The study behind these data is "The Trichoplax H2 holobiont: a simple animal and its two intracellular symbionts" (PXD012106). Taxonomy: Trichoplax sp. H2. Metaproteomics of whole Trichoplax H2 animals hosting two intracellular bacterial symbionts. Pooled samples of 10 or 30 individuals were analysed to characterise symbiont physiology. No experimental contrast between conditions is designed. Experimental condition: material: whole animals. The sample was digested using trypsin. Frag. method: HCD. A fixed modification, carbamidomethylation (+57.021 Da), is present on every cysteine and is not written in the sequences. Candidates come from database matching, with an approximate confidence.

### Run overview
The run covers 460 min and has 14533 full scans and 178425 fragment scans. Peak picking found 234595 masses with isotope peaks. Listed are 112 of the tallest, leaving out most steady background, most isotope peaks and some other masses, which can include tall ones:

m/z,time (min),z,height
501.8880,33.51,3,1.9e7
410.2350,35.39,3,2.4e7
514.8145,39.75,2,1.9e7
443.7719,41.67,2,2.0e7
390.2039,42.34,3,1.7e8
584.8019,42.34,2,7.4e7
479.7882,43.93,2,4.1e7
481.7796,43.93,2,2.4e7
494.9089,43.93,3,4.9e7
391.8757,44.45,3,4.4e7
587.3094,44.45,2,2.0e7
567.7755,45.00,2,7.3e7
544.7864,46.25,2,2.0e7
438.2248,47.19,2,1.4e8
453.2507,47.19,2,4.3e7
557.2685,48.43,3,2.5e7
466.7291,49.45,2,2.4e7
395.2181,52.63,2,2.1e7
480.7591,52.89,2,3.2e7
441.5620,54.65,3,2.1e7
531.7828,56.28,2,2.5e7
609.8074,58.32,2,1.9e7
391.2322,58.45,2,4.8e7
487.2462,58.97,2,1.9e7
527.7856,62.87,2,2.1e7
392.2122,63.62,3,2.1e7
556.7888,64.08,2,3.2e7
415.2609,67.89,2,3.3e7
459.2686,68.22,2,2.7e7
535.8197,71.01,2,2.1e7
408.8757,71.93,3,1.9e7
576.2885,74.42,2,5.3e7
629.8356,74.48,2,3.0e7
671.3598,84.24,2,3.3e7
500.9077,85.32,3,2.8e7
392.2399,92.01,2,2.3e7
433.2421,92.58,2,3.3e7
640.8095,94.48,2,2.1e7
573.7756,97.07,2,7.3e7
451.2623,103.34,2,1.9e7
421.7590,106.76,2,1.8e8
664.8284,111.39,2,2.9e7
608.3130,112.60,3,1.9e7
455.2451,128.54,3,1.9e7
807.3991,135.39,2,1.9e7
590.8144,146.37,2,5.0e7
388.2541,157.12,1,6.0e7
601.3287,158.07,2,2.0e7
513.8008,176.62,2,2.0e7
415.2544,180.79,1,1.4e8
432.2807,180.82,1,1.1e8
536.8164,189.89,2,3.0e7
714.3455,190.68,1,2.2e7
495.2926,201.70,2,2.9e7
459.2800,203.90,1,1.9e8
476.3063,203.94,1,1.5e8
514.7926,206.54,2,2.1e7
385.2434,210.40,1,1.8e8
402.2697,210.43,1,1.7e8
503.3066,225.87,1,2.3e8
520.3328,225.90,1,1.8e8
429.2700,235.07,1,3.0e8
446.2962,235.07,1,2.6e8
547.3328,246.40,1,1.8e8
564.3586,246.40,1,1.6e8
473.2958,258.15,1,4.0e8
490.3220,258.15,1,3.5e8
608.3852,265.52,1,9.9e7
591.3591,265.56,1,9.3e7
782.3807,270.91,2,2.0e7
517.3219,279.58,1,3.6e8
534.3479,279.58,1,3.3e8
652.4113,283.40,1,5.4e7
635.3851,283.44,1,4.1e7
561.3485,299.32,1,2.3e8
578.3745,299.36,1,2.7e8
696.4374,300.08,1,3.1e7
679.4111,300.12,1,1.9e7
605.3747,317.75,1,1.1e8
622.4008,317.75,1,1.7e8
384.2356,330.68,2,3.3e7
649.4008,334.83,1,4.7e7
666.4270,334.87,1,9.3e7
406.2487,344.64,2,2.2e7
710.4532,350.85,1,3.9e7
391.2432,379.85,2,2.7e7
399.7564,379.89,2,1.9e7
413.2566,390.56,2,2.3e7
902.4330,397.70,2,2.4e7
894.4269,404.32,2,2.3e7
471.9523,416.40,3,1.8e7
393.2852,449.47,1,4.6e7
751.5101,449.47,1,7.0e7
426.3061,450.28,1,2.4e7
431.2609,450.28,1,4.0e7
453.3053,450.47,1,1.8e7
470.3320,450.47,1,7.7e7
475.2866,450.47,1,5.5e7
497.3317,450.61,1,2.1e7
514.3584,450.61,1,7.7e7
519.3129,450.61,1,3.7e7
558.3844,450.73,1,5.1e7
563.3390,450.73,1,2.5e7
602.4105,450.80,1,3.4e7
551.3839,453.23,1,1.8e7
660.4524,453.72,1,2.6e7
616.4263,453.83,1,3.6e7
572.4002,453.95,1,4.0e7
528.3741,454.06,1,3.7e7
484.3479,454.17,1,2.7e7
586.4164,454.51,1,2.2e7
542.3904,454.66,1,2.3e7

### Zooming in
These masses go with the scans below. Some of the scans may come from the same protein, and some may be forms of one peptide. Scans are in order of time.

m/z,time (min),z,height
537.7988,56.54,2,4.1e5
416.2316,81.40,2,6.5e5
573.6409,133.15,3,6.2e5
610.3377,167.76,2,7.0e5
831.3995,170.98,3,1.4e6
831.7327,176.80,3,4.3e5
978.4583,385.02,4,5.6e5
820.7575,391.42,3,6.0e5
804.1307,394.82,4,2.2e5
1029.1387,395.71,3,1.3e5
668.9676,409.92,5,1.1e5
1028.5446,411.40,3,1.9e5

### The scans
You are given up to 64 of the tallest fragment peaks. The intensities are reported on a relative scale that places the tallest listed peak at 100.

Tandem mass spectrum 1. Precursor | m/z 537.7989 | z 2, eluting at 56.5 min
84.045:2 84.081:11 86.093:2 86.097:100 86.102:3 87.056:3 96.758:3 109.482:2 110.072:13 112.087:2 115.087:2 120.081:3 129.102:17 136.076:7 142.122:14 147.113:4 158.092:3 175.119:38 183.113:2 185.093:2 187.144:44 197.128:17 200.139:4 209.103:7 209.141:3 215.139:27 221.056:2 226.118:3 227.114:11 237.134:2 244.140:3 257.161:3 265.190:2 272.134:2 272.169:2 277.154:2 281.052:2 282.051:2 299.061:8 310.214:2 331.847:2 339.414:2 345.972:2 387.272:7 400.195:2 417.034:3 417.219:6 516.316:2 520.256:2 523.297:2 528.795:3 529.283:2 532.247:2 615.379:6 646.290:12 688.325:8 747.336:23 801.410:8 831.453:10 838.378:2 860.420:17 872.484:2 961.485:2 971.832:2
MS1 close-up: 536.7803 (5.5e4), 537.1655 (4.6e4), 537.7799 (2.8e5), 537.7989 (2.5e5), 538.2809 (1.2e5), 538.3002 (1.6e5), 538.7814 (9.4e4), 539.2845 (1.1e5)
Candidate sequences:
1) SRSEVELVR [99%]
From: GMP reductase (TRIADDRAFT_63276, B3RVD3, Trichoplax adhaerens)
Fragment matches:
84.045 2 imm E-H2O
84.081 11 ?
86.093 2 ?
86.097 100 imm L/I
86.102 3 ?
87.056 3 ?
96.758 3 ?
109.482 2 ?
110.072 13 ?
112.087 2 imm R-NH3
115.087 2 ?
120.081 3 ?
129.102 17 ?
136.076 7 ?
142.122 14 ?
147.113 4 ?
158.092 3 y(1)-NH3
175.119 38 y(1)
183.113 2 ?
185.093 2 ?
187.144 44 ?
197.128 17 ?
200.139 4 ?
209.103 7 ?
209.141 3 ?
215.139 27 ?
221.056 2 ?
226.118 3 ?
227.114 11 b(2)-NH3
237.134 2 ?
244.140 3 b(2)
257.161 3 y(2)-NH3
265.190 2 ?
272.134 2 ?
272.169 2 ?
277.154 2 ?
281.052 2 ?
282.051 2 ?
299.061 8 ?
310.214 2 ?
331.847 2 ?
339.414 2 ?
345.972 2 ?
387.272 7 y(3)
400.195 2 ?
417.034 3 ?
417.219 6 ?
516.316 2 y(4)
520.256 2 ?
523.297 2 ?
528.795 3 prec-H2O^2+
529.283 2 prec-NH3^2+
532.247 2 ?
615.379 6 y(5)
646.290 12 ?
688.325 8 b(6)
747.336 23 ?
801.410 8 b(7)
831.453 10 y(7)
838.378 2 ?
860.420 17 ?
872.484 2 ?
961.485 2 ?
971.832 2 ?

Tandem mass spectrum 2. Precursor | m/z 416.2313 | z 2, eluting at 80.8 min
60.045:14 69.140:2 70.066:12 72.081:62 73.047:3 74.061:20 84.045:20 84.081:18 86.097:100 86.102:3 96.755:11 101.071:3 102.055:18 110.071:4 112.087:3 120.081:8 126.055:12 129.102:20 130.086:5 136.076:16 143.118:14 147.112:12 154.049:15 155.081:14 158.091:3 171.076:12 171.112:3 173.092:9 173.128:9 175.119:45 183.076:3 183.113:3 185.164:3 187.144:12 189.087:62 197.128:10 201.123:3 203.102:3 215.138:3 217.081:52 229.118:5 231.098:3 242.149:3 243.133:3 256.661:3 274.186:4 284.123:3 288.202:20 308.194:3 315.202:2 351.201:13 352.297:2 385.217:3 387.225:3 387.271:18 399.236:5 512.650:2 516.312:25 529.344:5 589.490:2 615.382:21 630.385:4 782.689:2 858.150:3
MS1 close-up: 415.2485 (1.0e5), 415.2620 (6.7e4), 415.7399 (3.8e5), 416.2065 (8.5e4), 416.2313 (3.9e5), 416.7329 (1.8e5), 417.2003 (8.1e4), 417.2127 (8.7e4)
Relative to scan 1, this peptide measures about 243.14 Da lighter. The peaks in common include that scan's y(1), y(3), y(4) and y(5).
Candidate sequences:
1) SEVELVR [95%]
From: GMP reductase (TRIADDRAFT_63276, B3RVD3, Trichoplax adhaerens)
Fragment matches:
60.045 14 a(1)
69.140 2 ?
70.066 12 ?
72.081 62 imm V
73.047 3 ?
74.061 20 ?
84.045 20 imm E-H2O
84.081 18 ?
86.097 100 imm L/I
86.102 3 ?
96.755 11 ?
101.071 3 ?
102.055 18 imm E
110.071 4 ?
112.087 3 imm R-NH3
120.081 8 ?
126.055 12 ?
129.102 20 ?
130.086 5 ?
136.076 16 ?
143.118 14 ?
147.112 12 ?
154.049 15 ?
155.081 14 ?
158.091 3 y(1)-NH3
171.076 12 ?
171.112 3 ?
173.092 9 ?
173.128 9 ?
175.119 45 y(1)
183.076 3 ?
183.113 3 ?
185.164 3 ?
187.144 12 ?
189.087 62 a(2)
197.128 10 ?
201.123 3 EV-CO internal
203.102 3 ?
215.138 3 EL-CO internal
217.081 52 b(2)
229.118 5 EV internal
231.098 3 ?
242.149 3 ?
243.133 3 EL internal
256.661 3 ?
274.186 4 y(2)
284.123 3 ?
288.202 20 ?
308.194 3 y(5)^2+
315.202 2 ?
351.201 13 ?
352.297 2 ?
385.217 3 ?
387.225 3 ?
387.271 18 y(3)
399.236 5 ?
512.650 2 ?
516.312 25 y(4)
529.344 5 ?
589.490 2 ?
615.382 21 y(5)
630.385 4 ?
782.689 2 ?
858.150 3 ?

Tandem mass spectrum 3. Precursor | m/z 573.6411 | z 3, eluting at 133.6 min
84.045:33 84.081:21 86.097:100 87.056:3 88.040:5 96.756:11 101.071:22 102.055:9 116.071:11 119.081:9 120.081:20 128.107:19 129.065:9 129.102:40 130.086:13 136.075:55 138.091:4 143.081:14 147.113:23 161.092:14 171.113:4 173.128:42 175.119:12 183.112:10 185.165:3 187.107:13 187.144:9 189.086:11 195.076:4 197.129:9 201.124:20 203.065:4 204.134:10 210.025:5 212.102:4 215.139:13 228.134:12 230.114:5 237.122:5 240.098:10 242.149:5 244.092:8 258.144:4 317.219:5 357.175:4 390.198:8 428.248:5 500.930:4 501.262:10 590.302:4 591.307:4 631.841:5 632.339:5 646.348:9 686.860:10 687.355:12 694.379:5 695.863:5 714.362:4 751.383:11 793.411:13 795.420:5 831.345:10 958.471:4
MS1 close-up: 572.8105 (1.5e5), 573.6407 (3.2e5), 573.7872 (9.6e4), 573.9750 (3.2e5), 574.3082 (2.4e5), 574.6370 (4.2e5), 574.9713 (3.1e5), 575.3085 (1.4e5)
Candidate sequences:
1) VTQQLNEIFKQNEK [99%]
From: GMP reductase (TRIADDRAFT_63276, B3RVD3, Trichoplax adhaerens)
Fragment matches:
84.045 33 imm E-H2O
84.081 21 imm K-NH3
86.097 100 imm L/I
87.056 3 imm N
88.040 5 ?
96.756 11 ?
101.071 22 imm Q
102.055 9 imm E
116.071 11 ?
119.081 9 ?
120.081 20 imm F
128.107 19 ?
129.065 9 ?
129.102 40 y(1)-H2O
130.086 13 y(1)-NH3
136.075 55 ?
138.091 4 ?
143.081 14 ?
147.113 23 y(1)
161.092 14 ?
171.113 4 ?
173.128 42 a(2)
175.119 12 ?
183.112 10 b(2)-H2O
185.165 3 ?
187.107 13 ?
187.144 9 ?
189.086 11 ?
195.076 4 ?
197.129 9 ?
201.124 20 b(2)
203.065 4 ?
204.134 10 ?
210.025 5 ?
212.102 4 ?
215.139 13 ?
228.134 12 ?
230.114 5 ?
237.122 5 ?
240.098 10 ?
242.149 5 ?
244.092 8 ?
258.144 4 y(2)-H2O
317.219 5 ?
357.175 4 LNE internal
390.198 8 y(3)
428.248 5 ?
500.930 4 ?
501.262 10 ?
590.302 4 ?
591.307 4 ?
631.841 5 y(10)^2+
632.339 5 y(10)^2+ isotope
646.348 9 y(5)
686.860 10 y(11)-H2O^2+
687.355 12 y(11)-NH3^2+
694.379 5 ?
695.863 5 y(11)^2+
714.362 4 ?
751.383 11 y(12)-NH3^2+
793.411 13 y(6)
795.420 5 ?
831.345 10 ?
958.471 4 ?

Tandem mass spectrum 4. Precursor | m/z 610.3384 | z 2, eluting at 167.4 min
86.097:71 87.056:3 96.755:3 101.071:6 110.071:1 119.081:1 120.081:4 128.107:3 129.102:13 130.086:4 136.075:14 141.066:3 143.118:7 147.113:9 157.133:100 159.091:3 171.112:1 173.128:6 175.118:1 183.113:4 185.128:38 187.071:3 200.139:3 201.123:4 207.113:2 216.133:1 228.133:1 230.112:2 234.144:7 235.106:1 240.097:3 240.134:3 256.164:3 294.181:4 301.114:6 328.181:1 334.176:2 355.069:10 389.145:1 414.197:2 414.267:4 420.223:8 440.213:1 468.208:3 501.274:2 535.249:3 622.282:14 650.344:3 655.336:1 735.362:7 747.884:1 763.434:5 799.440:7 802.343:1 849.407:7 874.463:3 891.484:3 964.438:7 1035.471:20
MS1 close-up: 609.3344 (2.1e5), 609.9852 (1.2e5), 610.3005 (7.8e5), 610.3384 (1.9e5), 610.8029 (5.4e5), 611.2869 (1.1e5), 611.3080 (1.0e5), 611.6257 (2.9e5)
Against scan 3, this peptide measures about 499.24 Da lighter. The peaks in common include that scan's b(2) and y(1). Moved by the same mass: that scan's y(6) to 294.181 (y(2) here).
Candidate sequences:
1) VTQQLNEIFK [99%]
From: GMP reductase (TRIADDRAFT_63276, B3RVD3, Trichoplax adhaerens)
Fragment matches:
86.097 71 imm L/I
87.056 3 imm N
96.755 3 ?
101.071 6 imm Q
110.071 1 ?
119.081 1 ?
120.081 4 imm F
128.107 3 ?
129.102 13 y(1)-H2O
130.086 4 y(1)-NH3
136.075 14 ?
141.066 3 ?
143.118 7 ?
147.113 9 y(1)
157.133 100 ?
159.091 3 ?
171.112 1 ?
173.128 6 a(2)
175.118 1 ?
183.113 4 b(2)-H2O
185.128 38 ?
187.071 3 ?
200.139 3 ?
201.123 4 b(2)
207.113 2 ?
216.133 1 ?
228.133 1 ?
230.112 2 ?
234.144 7 ?
235.106 1 ?
240.097 3 ?
240.134 3 ?
256.164 3 ?
294.181 4 y(2)
301.114 6 ?
328.181 1 ?
334.176 2 ?
355.069 10 ?
389.145 1 ?
414.197 2 ?
414.267 4 ?
420.223 8 ?
440.213 1 b(4)-NH3
468.208 3 ?
501.274 2 y(8)-H2O^2+
535.249 3 ?
622.282 14 ?
650.344 3 y(5)
655.336 1 ?
735.362 7 ?
747.884 1 ?
763.434 5 y(6)
799.440 7 ?
802.343 1 ?
849.407 7 ?
874.463 3 y(7)-NH3
891.484 3 y(7)
964.438 7 ?
1035.471 20 ?
Probable second peptide in the scan: AIADNISDWSK (2+), giving b(2) 185.128, y(2) 234.144, b(3) 256.164, y(3) 420.223, y(4) 535.249, y(5) 622.282, y(6) 735.362, y(7) 849.407, y(8) 964.438, y(9) 1035.471

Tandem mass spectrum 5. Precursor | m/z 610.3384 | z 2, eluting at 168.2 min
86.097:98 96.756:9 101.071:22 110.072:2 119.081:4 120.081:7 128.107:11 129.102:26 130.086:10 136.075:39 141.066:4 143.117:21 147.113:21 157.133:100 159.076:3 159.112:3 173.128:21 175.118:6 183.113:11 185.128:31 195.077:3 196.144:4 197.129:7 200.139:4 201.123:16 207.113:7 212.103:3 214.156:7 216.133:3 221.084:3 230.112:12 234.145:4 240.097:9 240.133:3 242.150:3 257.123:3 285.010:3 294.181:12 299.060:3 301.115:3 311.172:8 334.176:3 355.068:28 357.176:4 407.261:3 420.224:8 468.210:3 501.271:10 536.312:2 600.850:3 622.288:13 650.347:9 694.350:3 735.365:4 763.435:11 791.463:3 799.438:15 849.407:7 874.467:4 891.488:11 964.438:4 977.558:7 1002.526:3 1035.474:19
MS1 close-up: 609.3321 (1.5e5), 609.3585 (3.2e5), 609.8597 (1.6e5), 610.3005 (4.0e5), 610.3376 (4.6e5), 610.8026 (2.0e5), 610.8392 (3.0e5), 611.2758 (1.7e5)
The same precursor as scan 4. Recurring here: that scan's b(2), y(1), y(2), y(5), y(6) and y(7).
Candidate sequences:
1) VTQQLNEIFK [99%]
From: GMP reductase (TRIADDRAFT_63276, B3RVD3, Trichoplax adhaerens)
Fragment matches:
86.097 98 imm L/I
96.756 9 ?
101.071 22 imm Q
110.072 2 ?
119.081 4 ?
120.081 7 imm F
128.107 11 ?
129.102 26 y(1)-H2O
130.086 10 y(1)-NH3
136.075 39 ?
141.066 4 ?
143.117 21 ?
147.113 21 y(1)
157.133 100 ?
159.076 3 ?
159.112 3 ?
173.128 21 a(2)
175.118 6 ?
183.113 11 b(2)-H2O
185.128 31 ?
195.077 3 ?
196.144 4 ?
197.129 7 ?
200.139 4 ?
201.123 16 b(2)
207.113 7 ?
212.103 3 ?
214.156 7 ?
216.133 3 ?
221.084 3 ?
230.112 12 ?
234.145 4 ?
240.097 9 ?
240.133 3 ?
242.150 3 ?
257.123 3 ?
285.010 3 ?
294.181 12 y(2)
299.060 3 ?
301.115 3 ?
311.172 8 b(3)-H2O
334.176 3 ?
355.068 28 ?
357.176 4 LNE internal
407.261 3 y(3)
420.224 8 ?
468.210 3 ?
501.271 10 y(8)-H2O^2+
536.312 2 y(4)
600.850 3 ?
622.288 13 ?
650.347 9 y(5)
694.350 3 ?
735.365 4 ?
763.435 11 y(6)
791.463 3 ?
799.438 15 ?
849.407 7 ?
874.467 4 y(7)-NH3
891.488 11 y(7)
964.438 4 ?
977.558 7 ?
1002.526 3 y(8)-NH3
1035.474 19 ?
Probable second peptide in the scan: AIADNISDWSK (2+), giving b(2) 185.128, y(2) 234.145, y(3) 420.224, y(6) 735.365, y(7) 849.407, y(8) 964.438, y(9) 1035.474

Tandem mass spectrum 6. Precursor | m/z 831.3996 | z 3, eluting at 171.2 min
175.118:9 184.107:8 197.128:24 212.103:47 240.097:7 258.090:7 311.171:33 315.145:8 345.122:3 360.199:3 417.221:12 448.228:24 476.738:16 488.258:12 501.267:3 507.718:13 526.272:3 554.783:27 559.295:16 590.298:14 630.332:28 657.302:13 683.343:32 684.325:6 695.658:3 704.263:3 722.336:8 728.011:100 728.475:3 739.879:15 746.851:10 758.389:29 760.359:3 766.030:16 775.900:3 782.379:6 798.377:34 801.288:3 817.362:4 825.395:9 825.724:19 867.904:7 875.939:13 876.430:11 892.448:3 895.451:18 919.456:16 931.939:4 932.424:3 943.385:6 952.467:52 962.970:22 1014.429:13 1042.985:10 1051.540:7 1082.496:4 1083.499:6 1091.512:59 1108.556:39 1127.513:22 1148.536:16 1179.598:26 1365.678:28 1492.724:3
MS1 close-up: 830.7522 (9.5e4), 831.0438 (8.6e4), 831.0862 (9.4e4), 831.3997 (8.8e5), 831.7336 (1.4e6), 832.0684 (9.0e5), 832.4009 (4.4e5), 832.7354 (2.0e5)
Candidate sequences:
1) VPNPCSSSNAIWAGVGHQAAAGGGAR [98%]
From: Temptin Cys/Cys disulfide domain-containing protein (TRIADDRAFT_38448, B3SBA7, Trichoplax adhaerens)
Fragment matches:
175.118 9 y(1)
184.107 8 PN-CO internal
197.128 24 b(2)
212.103 47 PN internal
240.097 7 ?
258.090 7 PC internal
311.171 33 b(3)
315.145 8 WAG internal
345.122 3 PCS internal
360.199 3 y(4)
417.221 12 y(5)
448.228 24 y(10)^2+
476.738 16 y(11)^2+
488.258 12 y(6)
501.267 3 ?
507.718 13 ?
526.272 3 y(12)^2+
554.783 27 y(13)^2+
559.295 16 y(7)
590.298 14 y(14)^2+
630.332 28 y(8)
657.302 13 ?
683.343 32 y(15)^2+
684.325 6 ?
695.658 3 ?
704.263 3 ?
722.336 8 ?
728.011 100 y(23)^3+
728.475 3 ?
739.879 15 y(16)^2+
746.851 10 ?
758.389 29 y(9)
760.359 3 ?
766.030 16 y(24)^3+
775.900 3 ?
782.379 6 ?
798.377 34 y(25)^3+
801.288 3 ?
817.362 4 ?
825.395 9 prec-H2O^3+
825.724 19 prec-NH3^3+
867.904 7 b(17)^2+
875.939 13 y(19)^2+
876.430 11 ?
892.448 3 ?
895.451 18 y(10)
919.456 16 y(20)^2+
931.939 4 b(18)^2+
932.424 3 ?
943.385 6 b(9)
952.467 52 y(11)
962.970 22 y(21)^2+
1014.429 13 b(10)
1042.985 10 y(22)^2+
1051.540 7 y(12)
1082.496 4 y(23)-H2O^2+
1083.499 6 ?
1091.512 59 y(23)^2+
1108.556 39 y(13)
1127.513 22 b(11)
1148.536 16 y(24)^2+
1179.598 26 y(14)
1365.678 28 y(15)
1492.724 3 ?

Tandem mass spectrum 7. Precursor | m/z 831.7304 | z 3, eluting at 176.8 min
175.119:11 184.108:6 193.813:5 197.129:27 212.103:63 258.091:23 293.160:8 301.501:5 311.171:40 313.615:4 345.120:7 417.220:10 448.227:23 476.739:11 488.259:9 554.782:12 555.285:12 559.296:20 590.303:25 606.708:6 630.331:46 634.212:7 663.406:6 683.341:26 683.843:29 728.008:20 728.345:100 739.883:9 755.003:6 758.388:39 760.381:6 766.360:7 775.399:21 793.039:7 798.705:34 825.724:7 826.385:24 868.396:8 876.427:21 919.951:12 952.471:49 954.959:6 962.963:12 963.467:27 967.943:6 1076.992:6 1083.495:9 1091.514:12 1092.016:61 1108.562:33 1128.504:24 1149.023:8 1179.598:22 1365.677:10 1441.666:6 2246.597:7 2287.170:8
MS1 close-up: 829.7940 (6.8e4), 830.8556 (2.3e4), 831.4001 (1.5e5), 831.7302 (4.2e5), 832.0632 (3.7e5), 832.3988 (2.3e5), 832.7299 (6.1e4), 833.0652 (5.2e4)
Relative to scan 6, the neutral mass is about 0.99 Da heavier. The peaks in common include scan 6's y(11)^2+, y(13), y(13)^2+, y(14), y(14)^2+, y(15), y(15)^2+ and y(16)^2+. Moved by the same mass, divided by the ion's charge: that scan's b(11) to 1128.504, b(17)^2+ to 868.396, y(19)^2+ to 876.427, y(20)^2+ to 919.951, y(21)^2+ to 963.467.
Candidate sequences:
1) VPNPCSSSN(deam)AIWAGVGHQAAAGGGAR [98%]
From: Temptin Cys/Cys disulfide domain-containing protein (TRIADDRAFT_38448, B3SBA7, Trichoplax adhaerens)
Fragment matches:
175.119 11 y(1)
184.108 6 PN-CO internal
193.813 5 ?
197.129 27 b(2)
212.103 63 PN internal
258.091 23 PC internal
293.160 8 b(3)-H2O
301.501 5 ?
311.171 40 b(3)
313.615 4 ?
345.120 7 PCS internal
417.220 10 y(5)
448.227 23 y(10)^2+
476.739 11 y(11)^2+
488.259 9 y(6)
554.782 12 y(13)^2+
555.285 12 y(13)^2+ isotope
559.296 20 y(7)
590.303 25 y(14)^2+
606.708 6 ?
630.331 46 y(8)
634.212 7 PCSSSN(deam) internal
663.406 6 ?
683.341 26 y(15)^2+
683.843 29 y(15)^2+ isotope
728.008 20 ?
728.345 100 ?
739.883 9 y(16)^2+
755.003 6 ?
758.388 39 y(9)
760.381 6 ?
766.360 7 ?
775.399 21 y(17)^2+
793.039 7 ?
798.705 34 y(25)^3+
825.724 7 prec-H2O^3+
826.385 24 ?
868.396 8 b(17)^2+
876.427 21 y(19)^2+
919.951 12 y(20)^2+
952.471 49 y(11)
954.959 6 y(21)-NH3^2+
962.963 12 ?
963.467 27 y(21)^2+
967.943 6 b(19)^2+
1076.992 6 ?
1083.495 9 y(23)-NH3^2+
1091.514 12 ?
1092.016 61 y(23)^2+
1108.562 33 y(13)
1128.504 24 b(11)
1149.023 8 y(24)^2+
1179.598 22 y(14)
1365.677 10 y(15)
1441.666 6 ?
2246.597 7 ?
2287.170 8 ?

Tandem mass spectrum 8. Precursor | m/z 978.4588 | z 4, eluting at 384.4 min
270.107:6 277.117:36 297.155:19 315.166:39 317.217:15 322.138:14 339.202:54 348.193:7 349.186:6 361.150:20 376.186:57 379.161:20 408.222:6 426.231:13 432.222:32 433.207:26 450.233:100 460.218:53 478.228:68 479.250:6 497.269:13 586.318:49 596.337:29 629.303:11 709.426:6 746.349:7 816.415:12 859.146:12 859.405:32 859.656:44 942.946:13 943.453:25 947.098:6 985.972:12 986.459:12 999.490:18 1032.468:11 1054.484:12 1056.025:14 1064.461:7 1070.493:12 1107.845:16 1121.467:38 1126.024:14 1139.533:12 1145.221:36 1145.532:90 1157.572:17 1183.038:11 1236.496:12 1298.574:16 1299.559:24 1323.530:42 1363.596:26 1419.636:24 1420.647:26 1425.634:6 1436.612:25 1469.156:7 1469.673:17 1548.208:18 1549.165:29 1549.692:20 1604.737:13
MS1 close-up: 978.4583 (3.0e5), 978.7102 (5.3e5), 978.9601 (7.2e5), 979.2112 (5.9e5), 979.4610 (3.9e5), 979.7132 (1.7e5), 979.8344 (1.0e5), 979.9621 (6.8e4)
Candidate sequences:
1) TGVGYPQISAVLECADAAHGLGGHIISDGGCTCPGDVAK [99%]
From: GMP reductase (TRIADDRAFT_63276, B3RVD3, Trichoplax adhaerens)
Fragment matches:
270.107 6 PGD internal
277.117 36 ?
297.155 19 b(4)-H2O
315.166 39 b(4)
317.217 15 y(3)
322.138 14 ?
339.202 54 PQI internal
348.193 7 ?
349.186 6 ?
361.150 20 ?
376.186 57 ?
379.161 20 ?
408.222 6 ?
426.231 13 PQIS internal
432.222 32 ?
433.207 26 ?
450.233 100 a(5)
460.218 53 b(5)-H2O
478.228 68 b(5)
479.250 6 ?
497.269 13 PQISA internal
586.318 49 y(6)
596.337 29 PQISAV internal
629.303 11 ?
709.426 6 ?
746.349 7 y(7)
816.415 12 b(8)
859.146 12 ?
859.405 32 ?
859.656 44 ?
942.946 13 ?
943.453 25 ?
947.098 6 ?
985.972 12 y(20)^2+
986.459 12 ?
999.490 18 b(20)^2+
1032.468 11 y(31)^3+
1054.484 12 y(21)^2+
1056.025 14 b(21)^2+
1064.461 7 y(10)
1070.493 12 ?
1107.845 16 ?
1121.467 38 y(11)
1126.024 14 ?
1139.533 12 ?
1145.221 36 y(34)^3+
1145.532 90 ?
1157.572 17 ?
1183.038 11 y(24)^2+
1236.496 12 y(12)
1298.574 16 y(26)^2+
1299.559 24 ?
1323.530 42 y(13)
1363.596 26 ?
1419.636 24 y(28)^2+
1420.647 26 ?
1425.634 6 ?
1436.612 25 y(14)
1469.156 7 y(29)^2+
1469.673 17 ?
1548.208 18 y(31)^2+
1549.165 29 ?
1549.692 20 y(15)
1604.737 13 y(32)^2+

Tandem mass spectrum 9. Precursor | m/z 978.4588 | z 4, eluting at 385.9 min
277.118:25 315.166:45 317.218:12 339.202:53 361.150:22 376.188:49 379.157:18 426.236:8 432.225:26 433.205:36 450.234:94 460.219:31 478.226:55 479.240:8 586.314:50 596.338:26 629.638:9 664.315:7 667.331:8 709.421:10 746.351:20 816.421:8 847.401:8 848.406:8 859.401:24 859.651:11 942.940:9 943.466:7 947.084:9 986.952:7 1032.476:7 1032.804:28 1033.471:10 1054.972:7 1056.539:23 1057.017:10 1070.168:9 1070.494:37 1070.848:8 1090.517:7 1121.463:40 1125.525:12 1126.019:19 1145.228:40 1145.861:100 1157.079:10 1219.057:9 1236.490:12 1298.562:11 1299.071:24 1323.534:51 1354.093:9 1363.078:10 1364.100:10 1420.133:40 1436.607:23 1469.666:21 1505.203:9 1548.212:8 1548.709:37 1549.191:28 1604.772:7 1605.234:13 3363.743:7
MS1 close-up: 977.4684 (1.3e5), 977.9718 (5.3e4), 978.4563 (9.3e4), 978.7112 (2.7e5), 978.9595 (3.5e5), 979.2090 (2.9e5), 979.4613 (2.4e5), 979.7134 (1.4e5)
Same precursor as scan 8, but 2 min later. Recurring here: scan 8's y(11), y(12), y(13), y(14), y(26)^2+, y(31)^2+, y(31)^3+ and y(32)^2+.
Candidate sequences:
1) TGVGYPQISAVLECADAAHGLGGHIISDGGCTCPGDVAK [90%]
From: GMP reductase (TRIADDRAFT_63276, B3RVD3, Trichoplax adhaerens)
Fragment matches:
277.118 25 ?
315.166 45 b(4)
317.218 12 y(3)
339.202 53 PQI internal
361.150 22 ?
376.188 49 ?
379.157 18 ?
426.236 8 PQIS internal
432.225 26 ?
433.205 36 ?
450.234 94 a(5)
460.219 31 b(5)-H2O
478.226 55 b(5)
479.240 8 ?
586.314 50 y(6)
596.338 26 PQISAV internal
629.638 9 ?
664.315 7 ?
667.331 8 ?
709.421 10 ?
746.351 20 y(7)
816.421 8 b(8)
847.401 8 y(8)
848.406 8 y(8) isotope
859.401 24 ?
859.651 11 ?
942.940 9 ?
943.466 7 ?
947.084 9 ?
986.952 7 ?
1032.476 7 y(31)^3+
1032.804 28 ?
1033.471 10 ?
1054.972 7 ?
1056.539 23 b(11)-NH3
1057.017 10 ?
1070.168 9 y(32)^3+
1070.494 37 ?
1070.848 8 ?
1090.517 7 ?
1121.463 40 y(11)
1125.525 12 y(23)^2+
1126.019 19 y(23)^2+ isotope
1145.228 40 ?
1145.861 100 ?
1157.079 10 ?
1219.057 9 ?
1236.490 12 y(12)
1298.562 11 y(26)^2+
1299.071 24 y(26)^2+ isotope
1323.534 51 y(13)
1354.093 9 y(27)-H2O^2+
1363.078 10 y(27)^2+
1364.100 10 ?
1420.133 40 ?
1436.607 23 y(14)
1469.666 21 ?
1505.203 9 ?
1548.212 8 y(31)^2+
1548.709 37 ?
1549.191 28 ?
1604.772 7 y(32)^2+
1605.234 13 ?
3363.743 7 ?

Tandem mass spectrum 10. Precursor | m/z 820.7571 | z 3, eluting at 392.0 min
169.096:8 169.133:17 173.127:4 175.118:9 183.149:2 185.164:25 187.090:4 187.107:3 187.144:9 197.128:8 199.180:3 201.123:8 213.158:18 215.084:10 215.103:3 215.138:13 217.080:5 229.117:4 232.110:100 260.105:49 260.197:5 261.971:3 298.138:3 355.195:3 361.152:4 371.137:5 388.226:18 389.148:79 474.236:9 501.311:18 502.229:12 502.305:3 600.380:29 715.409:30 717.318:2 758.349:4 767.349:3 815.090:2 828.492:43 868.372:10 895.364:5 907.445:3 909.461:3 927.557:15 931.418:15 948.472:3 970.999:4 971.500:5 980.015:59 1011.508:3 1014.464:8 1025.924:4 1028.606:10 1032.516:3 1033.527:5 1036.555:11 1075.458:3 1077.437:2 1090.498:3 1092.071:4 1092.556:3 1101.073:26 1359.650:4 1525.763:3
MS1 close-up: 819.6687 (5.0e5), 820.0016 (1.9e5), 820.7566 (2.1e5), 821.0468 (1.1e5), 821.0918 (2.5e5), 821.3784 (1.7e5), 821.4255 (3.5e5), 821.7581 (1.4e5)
Candidate sequences:
1) CVEIPYRGDINDTVLDVLGGVR [99%]
From: GMP reductase (TRIADDRAFT_63276, B3RVD3, Trichoplax adhaerens)
Fragment matches:
169.096 8 ?
169.133 17 ?
173.127 4 TV-CO internal
175.118 9 y(1)
183.149 2 ?
185.164 25 VL-CO internal
187.090 4 ?
187.107 3 DV-CO internal
187.144 9 ?
197.128 8 ?
199.180 3 ?
201.123 8 TV internal
213.158 18 VL internal
215.084 10 ?
215.103 3 DV internal
215.138 13 ?
217.080 5 DT internal
229.117 4 VE internal
232.110 100 a(2)
260.105 49 b(2)
260.197 5 ?
261.971 3 ?
298.138 3 ?
355.195 3 ?
361.152 4 a(3)
371.137 5 b(3)-H2O
388.226 18 y(4)
389.148 79 b(3)
474.236 9 a(4)
501.311 18 y(5)
502.229 12 b(4)
502.305 3 ?
600.380 29 y(6)
715.409 30 y(7)
717.318 2 ?
758.349 4 b(13)-H2O^2+
767.349 3 b(13)^2+
815.090 2 ?
828.492 43 y(8)
868.372 10 ?
895.364 5 ?
907.445 3 ?
909.461 3 ?
927.557 15 y(9)
931.418 15 ?
948.472 3 ?
970.999 4 ?
971.500 5 y(18)-NH3^2+
980.015 59 y(18)^2+
1011.508 3 ?
1014.464 8 ?
1025.924 4 ?
1028.606 10 y(10)
1032.516 3 ?
1033.527 5 ?
1036.555 11 y(19)^2+
1075.458 3 ?
1077.437 2 ?
1090.498 3 b(9)
1092.071 4 y(20)-H2O^2+
1092.556 3 y(20)-NH3^2+
1101.073 26 y(20)^2+
1359.650 4 ?
1525.763 3 ?

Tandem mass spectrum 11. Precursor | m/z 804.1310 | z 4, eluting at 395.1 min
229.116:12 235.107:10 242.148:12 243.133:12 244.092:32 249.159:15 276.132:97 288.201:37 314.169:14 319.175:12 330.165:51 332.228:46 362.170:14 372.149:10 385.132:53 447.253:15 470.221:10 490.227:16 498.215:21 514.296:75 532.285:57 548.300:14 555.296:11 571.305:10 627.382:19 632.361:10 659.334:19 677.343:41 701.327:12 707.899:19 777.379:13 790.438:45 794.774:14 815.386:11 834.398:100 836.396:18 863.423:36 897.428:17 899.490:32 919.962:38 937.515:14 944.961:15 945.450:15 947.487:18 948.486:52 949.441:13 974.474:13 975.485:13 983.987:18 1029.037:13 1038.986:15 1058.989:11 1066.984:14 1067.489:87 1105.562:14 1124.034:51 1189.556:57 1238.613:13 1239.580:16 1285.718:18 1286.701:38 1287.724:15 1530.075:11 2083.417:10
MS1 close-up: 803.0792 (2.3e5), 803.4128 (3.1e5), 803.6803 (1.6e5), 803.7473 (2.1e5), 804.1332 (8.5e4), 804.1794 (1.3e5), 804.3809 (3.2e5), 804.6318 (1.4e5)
Candidate sequences:
1) AFGAGADFVMLGGMFAGHDQSGGELIETN(deam)GKK [90%]
From: GMP reductase (TRIADDRAFT_63276, B3RVD3, Trichoplax adhaerens)
Fragment matches:
229.116 12 ?
235.107 10 ?
242.148 12 ?
243.133 12 ?
244.092 32 GAD internal
249.159 15 ?
276.132 97 b(3)
288.201 37 ?
314.169 14 ?
319.175 12 ?
330.165 51 ?
332.228 46 y(3)
362.170 14 DFV internal
372.149 10 ?
385.132 53 ?
447.253 15 y(4)
470.221 10 ?
490.227 16 ?
498.215 21 ?
514.296 75 ?
532.285 57 ?
548.300 14 y(5)
555.296 11 ?
571.305 10 ?
627.382 19 ?
632.361 10 ?
659.334 19 y(6)-H2O
677.343 41 y(6)
701.327 12 ?
707.899 19 ?
777.379 13 ?
790.438 45 y(7)
794.774 14 ?
815.386 11 ?
834.398 100 ?
836.396 18 b(9)
863.423 36 ?
897.428 17 ?
899.490 32 ?
919.962 38 ?
937.515 14 ?
944.961 15 y(18)^2+
945.450 15 ?
947.487 18 ?
948.486 52 ?
949.441 13 ?
974.474 13 ?
975.485 13 ?
983.987 18 ?
1029.037 13 ?
1038.986 15 y(20)^2+
1058.989 11 y(21)-NH3^2+
1066.984 14 ?
1067.489 87 y(21)^2+
1105.562 14 ?
1124.034 51 y(22)^2+
1189.556 57 y(23)^2+
1238.613 13 ?
1239.580 16 ?
1285.718 18 ?
1286.701 38 ?
1287.724 15 ?
1530.075 11 ?
2083.417 10 ?

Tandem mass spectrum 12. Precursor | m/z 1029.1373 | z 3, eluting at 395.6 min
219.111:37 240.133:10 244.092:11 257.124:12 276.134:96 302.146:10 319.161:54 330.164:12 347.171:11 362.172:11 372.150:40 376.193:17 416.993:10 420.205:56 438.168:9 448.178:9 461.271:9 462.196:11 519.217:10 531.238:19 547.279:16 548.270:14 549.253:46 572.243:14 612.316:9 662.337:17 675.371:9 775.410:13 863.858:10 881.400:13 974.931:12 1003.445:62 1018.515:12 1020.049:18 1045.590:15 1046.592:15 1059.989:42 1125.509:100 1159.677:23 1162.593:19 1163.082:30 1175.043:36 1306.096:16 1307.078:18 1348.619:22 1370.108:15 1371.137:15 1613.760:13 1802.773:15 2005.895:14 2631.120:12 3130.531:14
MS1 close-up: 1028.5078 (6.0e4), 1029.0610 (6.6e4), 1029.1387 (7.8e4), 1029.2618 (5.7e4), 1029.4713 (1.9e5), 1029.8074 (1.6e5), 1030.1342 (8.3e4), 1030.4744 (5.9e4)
Relative to scan 11, the neutral mass is about 128.10 Da lighter. Shared peaks include that scan's b(3). Shifted by that mass, divided by the ion's charge: scan 11's y(5) to 420.205 (y(4) here), y(7) to 662.337 (y(6) here), y(20)^2+ to 974.931 (y(19)^2+ here), y(21)^2+ to 1003.445 (y(20)^2+ here), y(22)^2+ to 1059.989 (y(21)^2+ here).
Candidate sequences:
1) AFGAGADFVMLGGMFAGHDQSGGELIETN(deam)GK [95%]
From: GMP reductase (TRIADDRAFT_63276, B3RVD3, Trichoplax adhaerens)
Fragment matches:
219.111 37 b(2)
240.133 10 ?
244.092 11 DQ internal
257.124 12 GAGA internal
276.134 96 b(3)
302.146 10 ?
319.161 54 y(3)
330.164 12 ?
347.171 11 b(4)
362.172 11 DFV internal
372.150 40 ?
376.193 17 ?
416.993 10 ?
420.205 56 y(4)
438.168 9 ?
448.178 9 ?
461.271 9 ?
462.196 11 ?
519.217 10 ?
531.238 19 y(5)-H2O
547.279 16 ?
548.270 14 ?
549.253 46 y(5)
572.243 14 b(7)-H2O
612.316 9 ?
662.337 17 y(6)
675.371 9 ?
775.410 13 y(7)
863.858 10 ?
881.400 13 ?
974.931 12 y(19)^2+
1003.445 62 y(20)^2+
1018.515 12 y(10)
1020.049 18 ?
1045.590 15 ?
1046.592 15 ?
1059.989 42 y(21)^2+
1125.509 100 y(22)^2+
1159.677 23 ?
1162.593 19 ?
1163.082 30 ?
1175.043 36 y(23)^2+
1306.096 16 y(25)^2+
1307.078 18 ?
1348.619 22 y(13)
1370.108 15 y(27)^2+
1371.137 15 ?
1613.760 13 y(16)
1802.773 15 ?
2005.895 14 y(20)
2631.120 12 ?
3130.531 14 ?

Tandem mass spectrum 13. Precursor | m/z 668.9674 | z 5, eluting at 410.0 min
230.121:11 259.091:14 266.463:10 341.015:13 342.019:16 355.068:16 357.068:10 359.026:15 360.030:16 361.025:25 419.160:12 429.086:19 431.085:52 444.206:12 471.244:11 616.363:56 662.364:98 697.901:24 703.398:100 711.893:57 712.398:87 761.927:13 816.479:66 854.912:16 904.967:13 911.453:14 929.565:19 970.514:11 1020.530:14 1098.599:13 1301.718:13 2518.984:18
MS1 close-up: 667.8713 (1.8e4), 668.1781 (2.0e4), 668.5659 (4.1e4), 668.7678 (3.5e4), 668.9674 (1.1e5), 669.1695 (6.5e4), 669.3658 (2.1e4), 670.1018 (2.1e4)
Candidate sequences:
1) KKYPNHTVIAGNVVTGEMVEELILSGADIIK as its M+2 isotope [60%]
2) anything else [40%]
From: GMP reductase (TRIADDRAFT_63276, B3RVD3, Trichoplax adhaerens), if the peptide is right
Fragment matches:
230.121 11 ?
259.091 14 EE internal
266.463 10 ?
341.015 13 ?
342.019 16 ?
355.068 16 ?
357.068 10 ?
359.026 15 ?
360.030 16 ?
361.025 25 ?
419.160 12 TGEM internal
429.086 19 ?
431.085 52 ?
444.206 12 ?
471.244 11 VEEL internal
616.363 56 y(6)
662.364 98 b(12)^2+
697.901 24 ?
703.398 100 y(7)
711.893 57 b(13)^2+
712.398 87 b(13)^2+ isotope
761.927 13 ?
816.479 66 y(8)
854.912 16 ?
904.967 13 ?
911.453 14 ?
929.565 19 y(9)
970.514 11 b(18)^2+
1020.530 14 ?
1098.599 13 ?
1301.718 13 ?
2518.984 18 ?

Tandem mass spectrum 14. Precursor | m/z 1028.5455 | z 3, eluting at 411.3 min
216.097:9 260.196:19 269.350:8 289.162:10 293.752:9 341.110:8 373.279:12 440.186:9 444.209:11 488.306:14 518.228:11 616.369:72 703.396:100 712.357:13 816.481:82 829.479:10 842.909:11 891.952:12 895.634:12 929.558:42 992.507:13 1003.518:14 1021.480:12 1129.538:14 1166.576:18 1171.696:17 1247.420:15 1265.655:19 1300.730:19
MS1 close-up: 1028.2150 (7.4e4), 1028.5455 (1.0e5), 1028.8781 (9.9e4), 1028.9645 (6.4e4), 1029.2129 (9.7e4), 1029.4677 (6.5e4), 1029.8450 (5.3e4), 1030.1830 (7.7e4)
Candidate sequences:
1) YPNHTVIAGNVVTGEMVEELILSGADIIK as its M+1 isotope [90%]
From: GMP reductase (TRIADDRAFT_63276, B3RVD3, Trichoplax adhaerens)
Fragment matches:
216.097 9 SGA internal
260.196 19 y(2)
269.350 8 ?
289.162 10 ?
293.752 9 ?
341.110 8 ?
373.279 12 y(3)
440.186 9 ?
444.209 11 ?
488.306 14 y(4)
518.228 11 ?
616.369 72 y(6)
703.396 100 y(7)
712.357 13 b(14)^2+
816.481 82 y(8)
829.479 10 ?
842.909 11 ?
891.952 12 b(17)^2+
895.634 12 ?
929.558 42 y(9)
992.507 13 ?
1003.518 14 ?
1021.480 12 ?
1129.538 14 ?
1166.576 18 b(11)
1171.696 17 y(11)
1247.420 15 ?
1265.655 19 b(12)
1300.730 19 y(12)

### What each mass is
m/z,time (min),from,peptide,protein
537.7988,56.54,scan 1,SRSEVELVR,GMP reductase (B3RVD3)
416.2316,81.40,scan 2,SEVELVR,GMP reductase (B3RVD3)
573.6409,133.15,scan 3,VTQQLNEIFKQNEK,GMP reductase (B3RVD3)
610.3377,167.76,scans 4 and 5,VTQQLNEIFK,GMP reductase (B3RVD3)
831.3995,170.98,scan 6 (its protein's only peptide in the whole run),VPNPCSSSNAIWAGVGHQAAAGGGAR,Temptin Cys/Cys disulfide domain-containing protein (B3SBA7) (rests on one peptide)
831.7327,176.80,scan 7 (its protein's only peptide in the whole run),VPNPCSSSN(deam)AIWAGVGHQAAAGGGAR,Temptin Cys/Cys disulfide domain-containing protein (B3SBA7) (rests on one peptide)
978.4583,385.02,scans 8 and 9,TGVGYPQISAVLECADAAHGLGGHIISDGGCTCPGDVAK,GMP reductase (B3RVD3)
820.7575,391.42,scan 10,CVEIPYRGDINDTVLDVLGGVR,GMP reductase (B3RVD3)
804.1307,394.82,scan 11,AFGAGADFVMLGGMFAGHDQSGGELIETN(deam)GKK,GMP reductase (B3RVD3)
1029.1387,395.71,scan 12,AFGAGADFVMLGGMFAGHDQSGGELIETN(deam)GK,GMP reductase (B3RVD3)
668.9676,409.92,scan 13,KKYPNHTVIAGNVVTGEMVEELILSGADIIK as its M+2 isotope (uncertain),"GMP reductase (B3RVD3), if the peptide is right"
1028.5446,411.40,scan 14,YPNHTVIAGNVVTGEMVEELILSGADIIK as its M+1 isotope,GMP reductase (B3RVD3)

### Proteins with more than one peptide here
- Scans 1, 2, 3, 4, 5, 8, 9, 10, 11, 12 and 14: 9 peptides of GMP reductase (TRIADDRAFT_63276, B3RVD3, Trichoplax adhaerens). These scans cover residues 26-34, 149-177, 192-262, 292-313 and 336-349 of its 349 residues. Scan 13 may belong here too.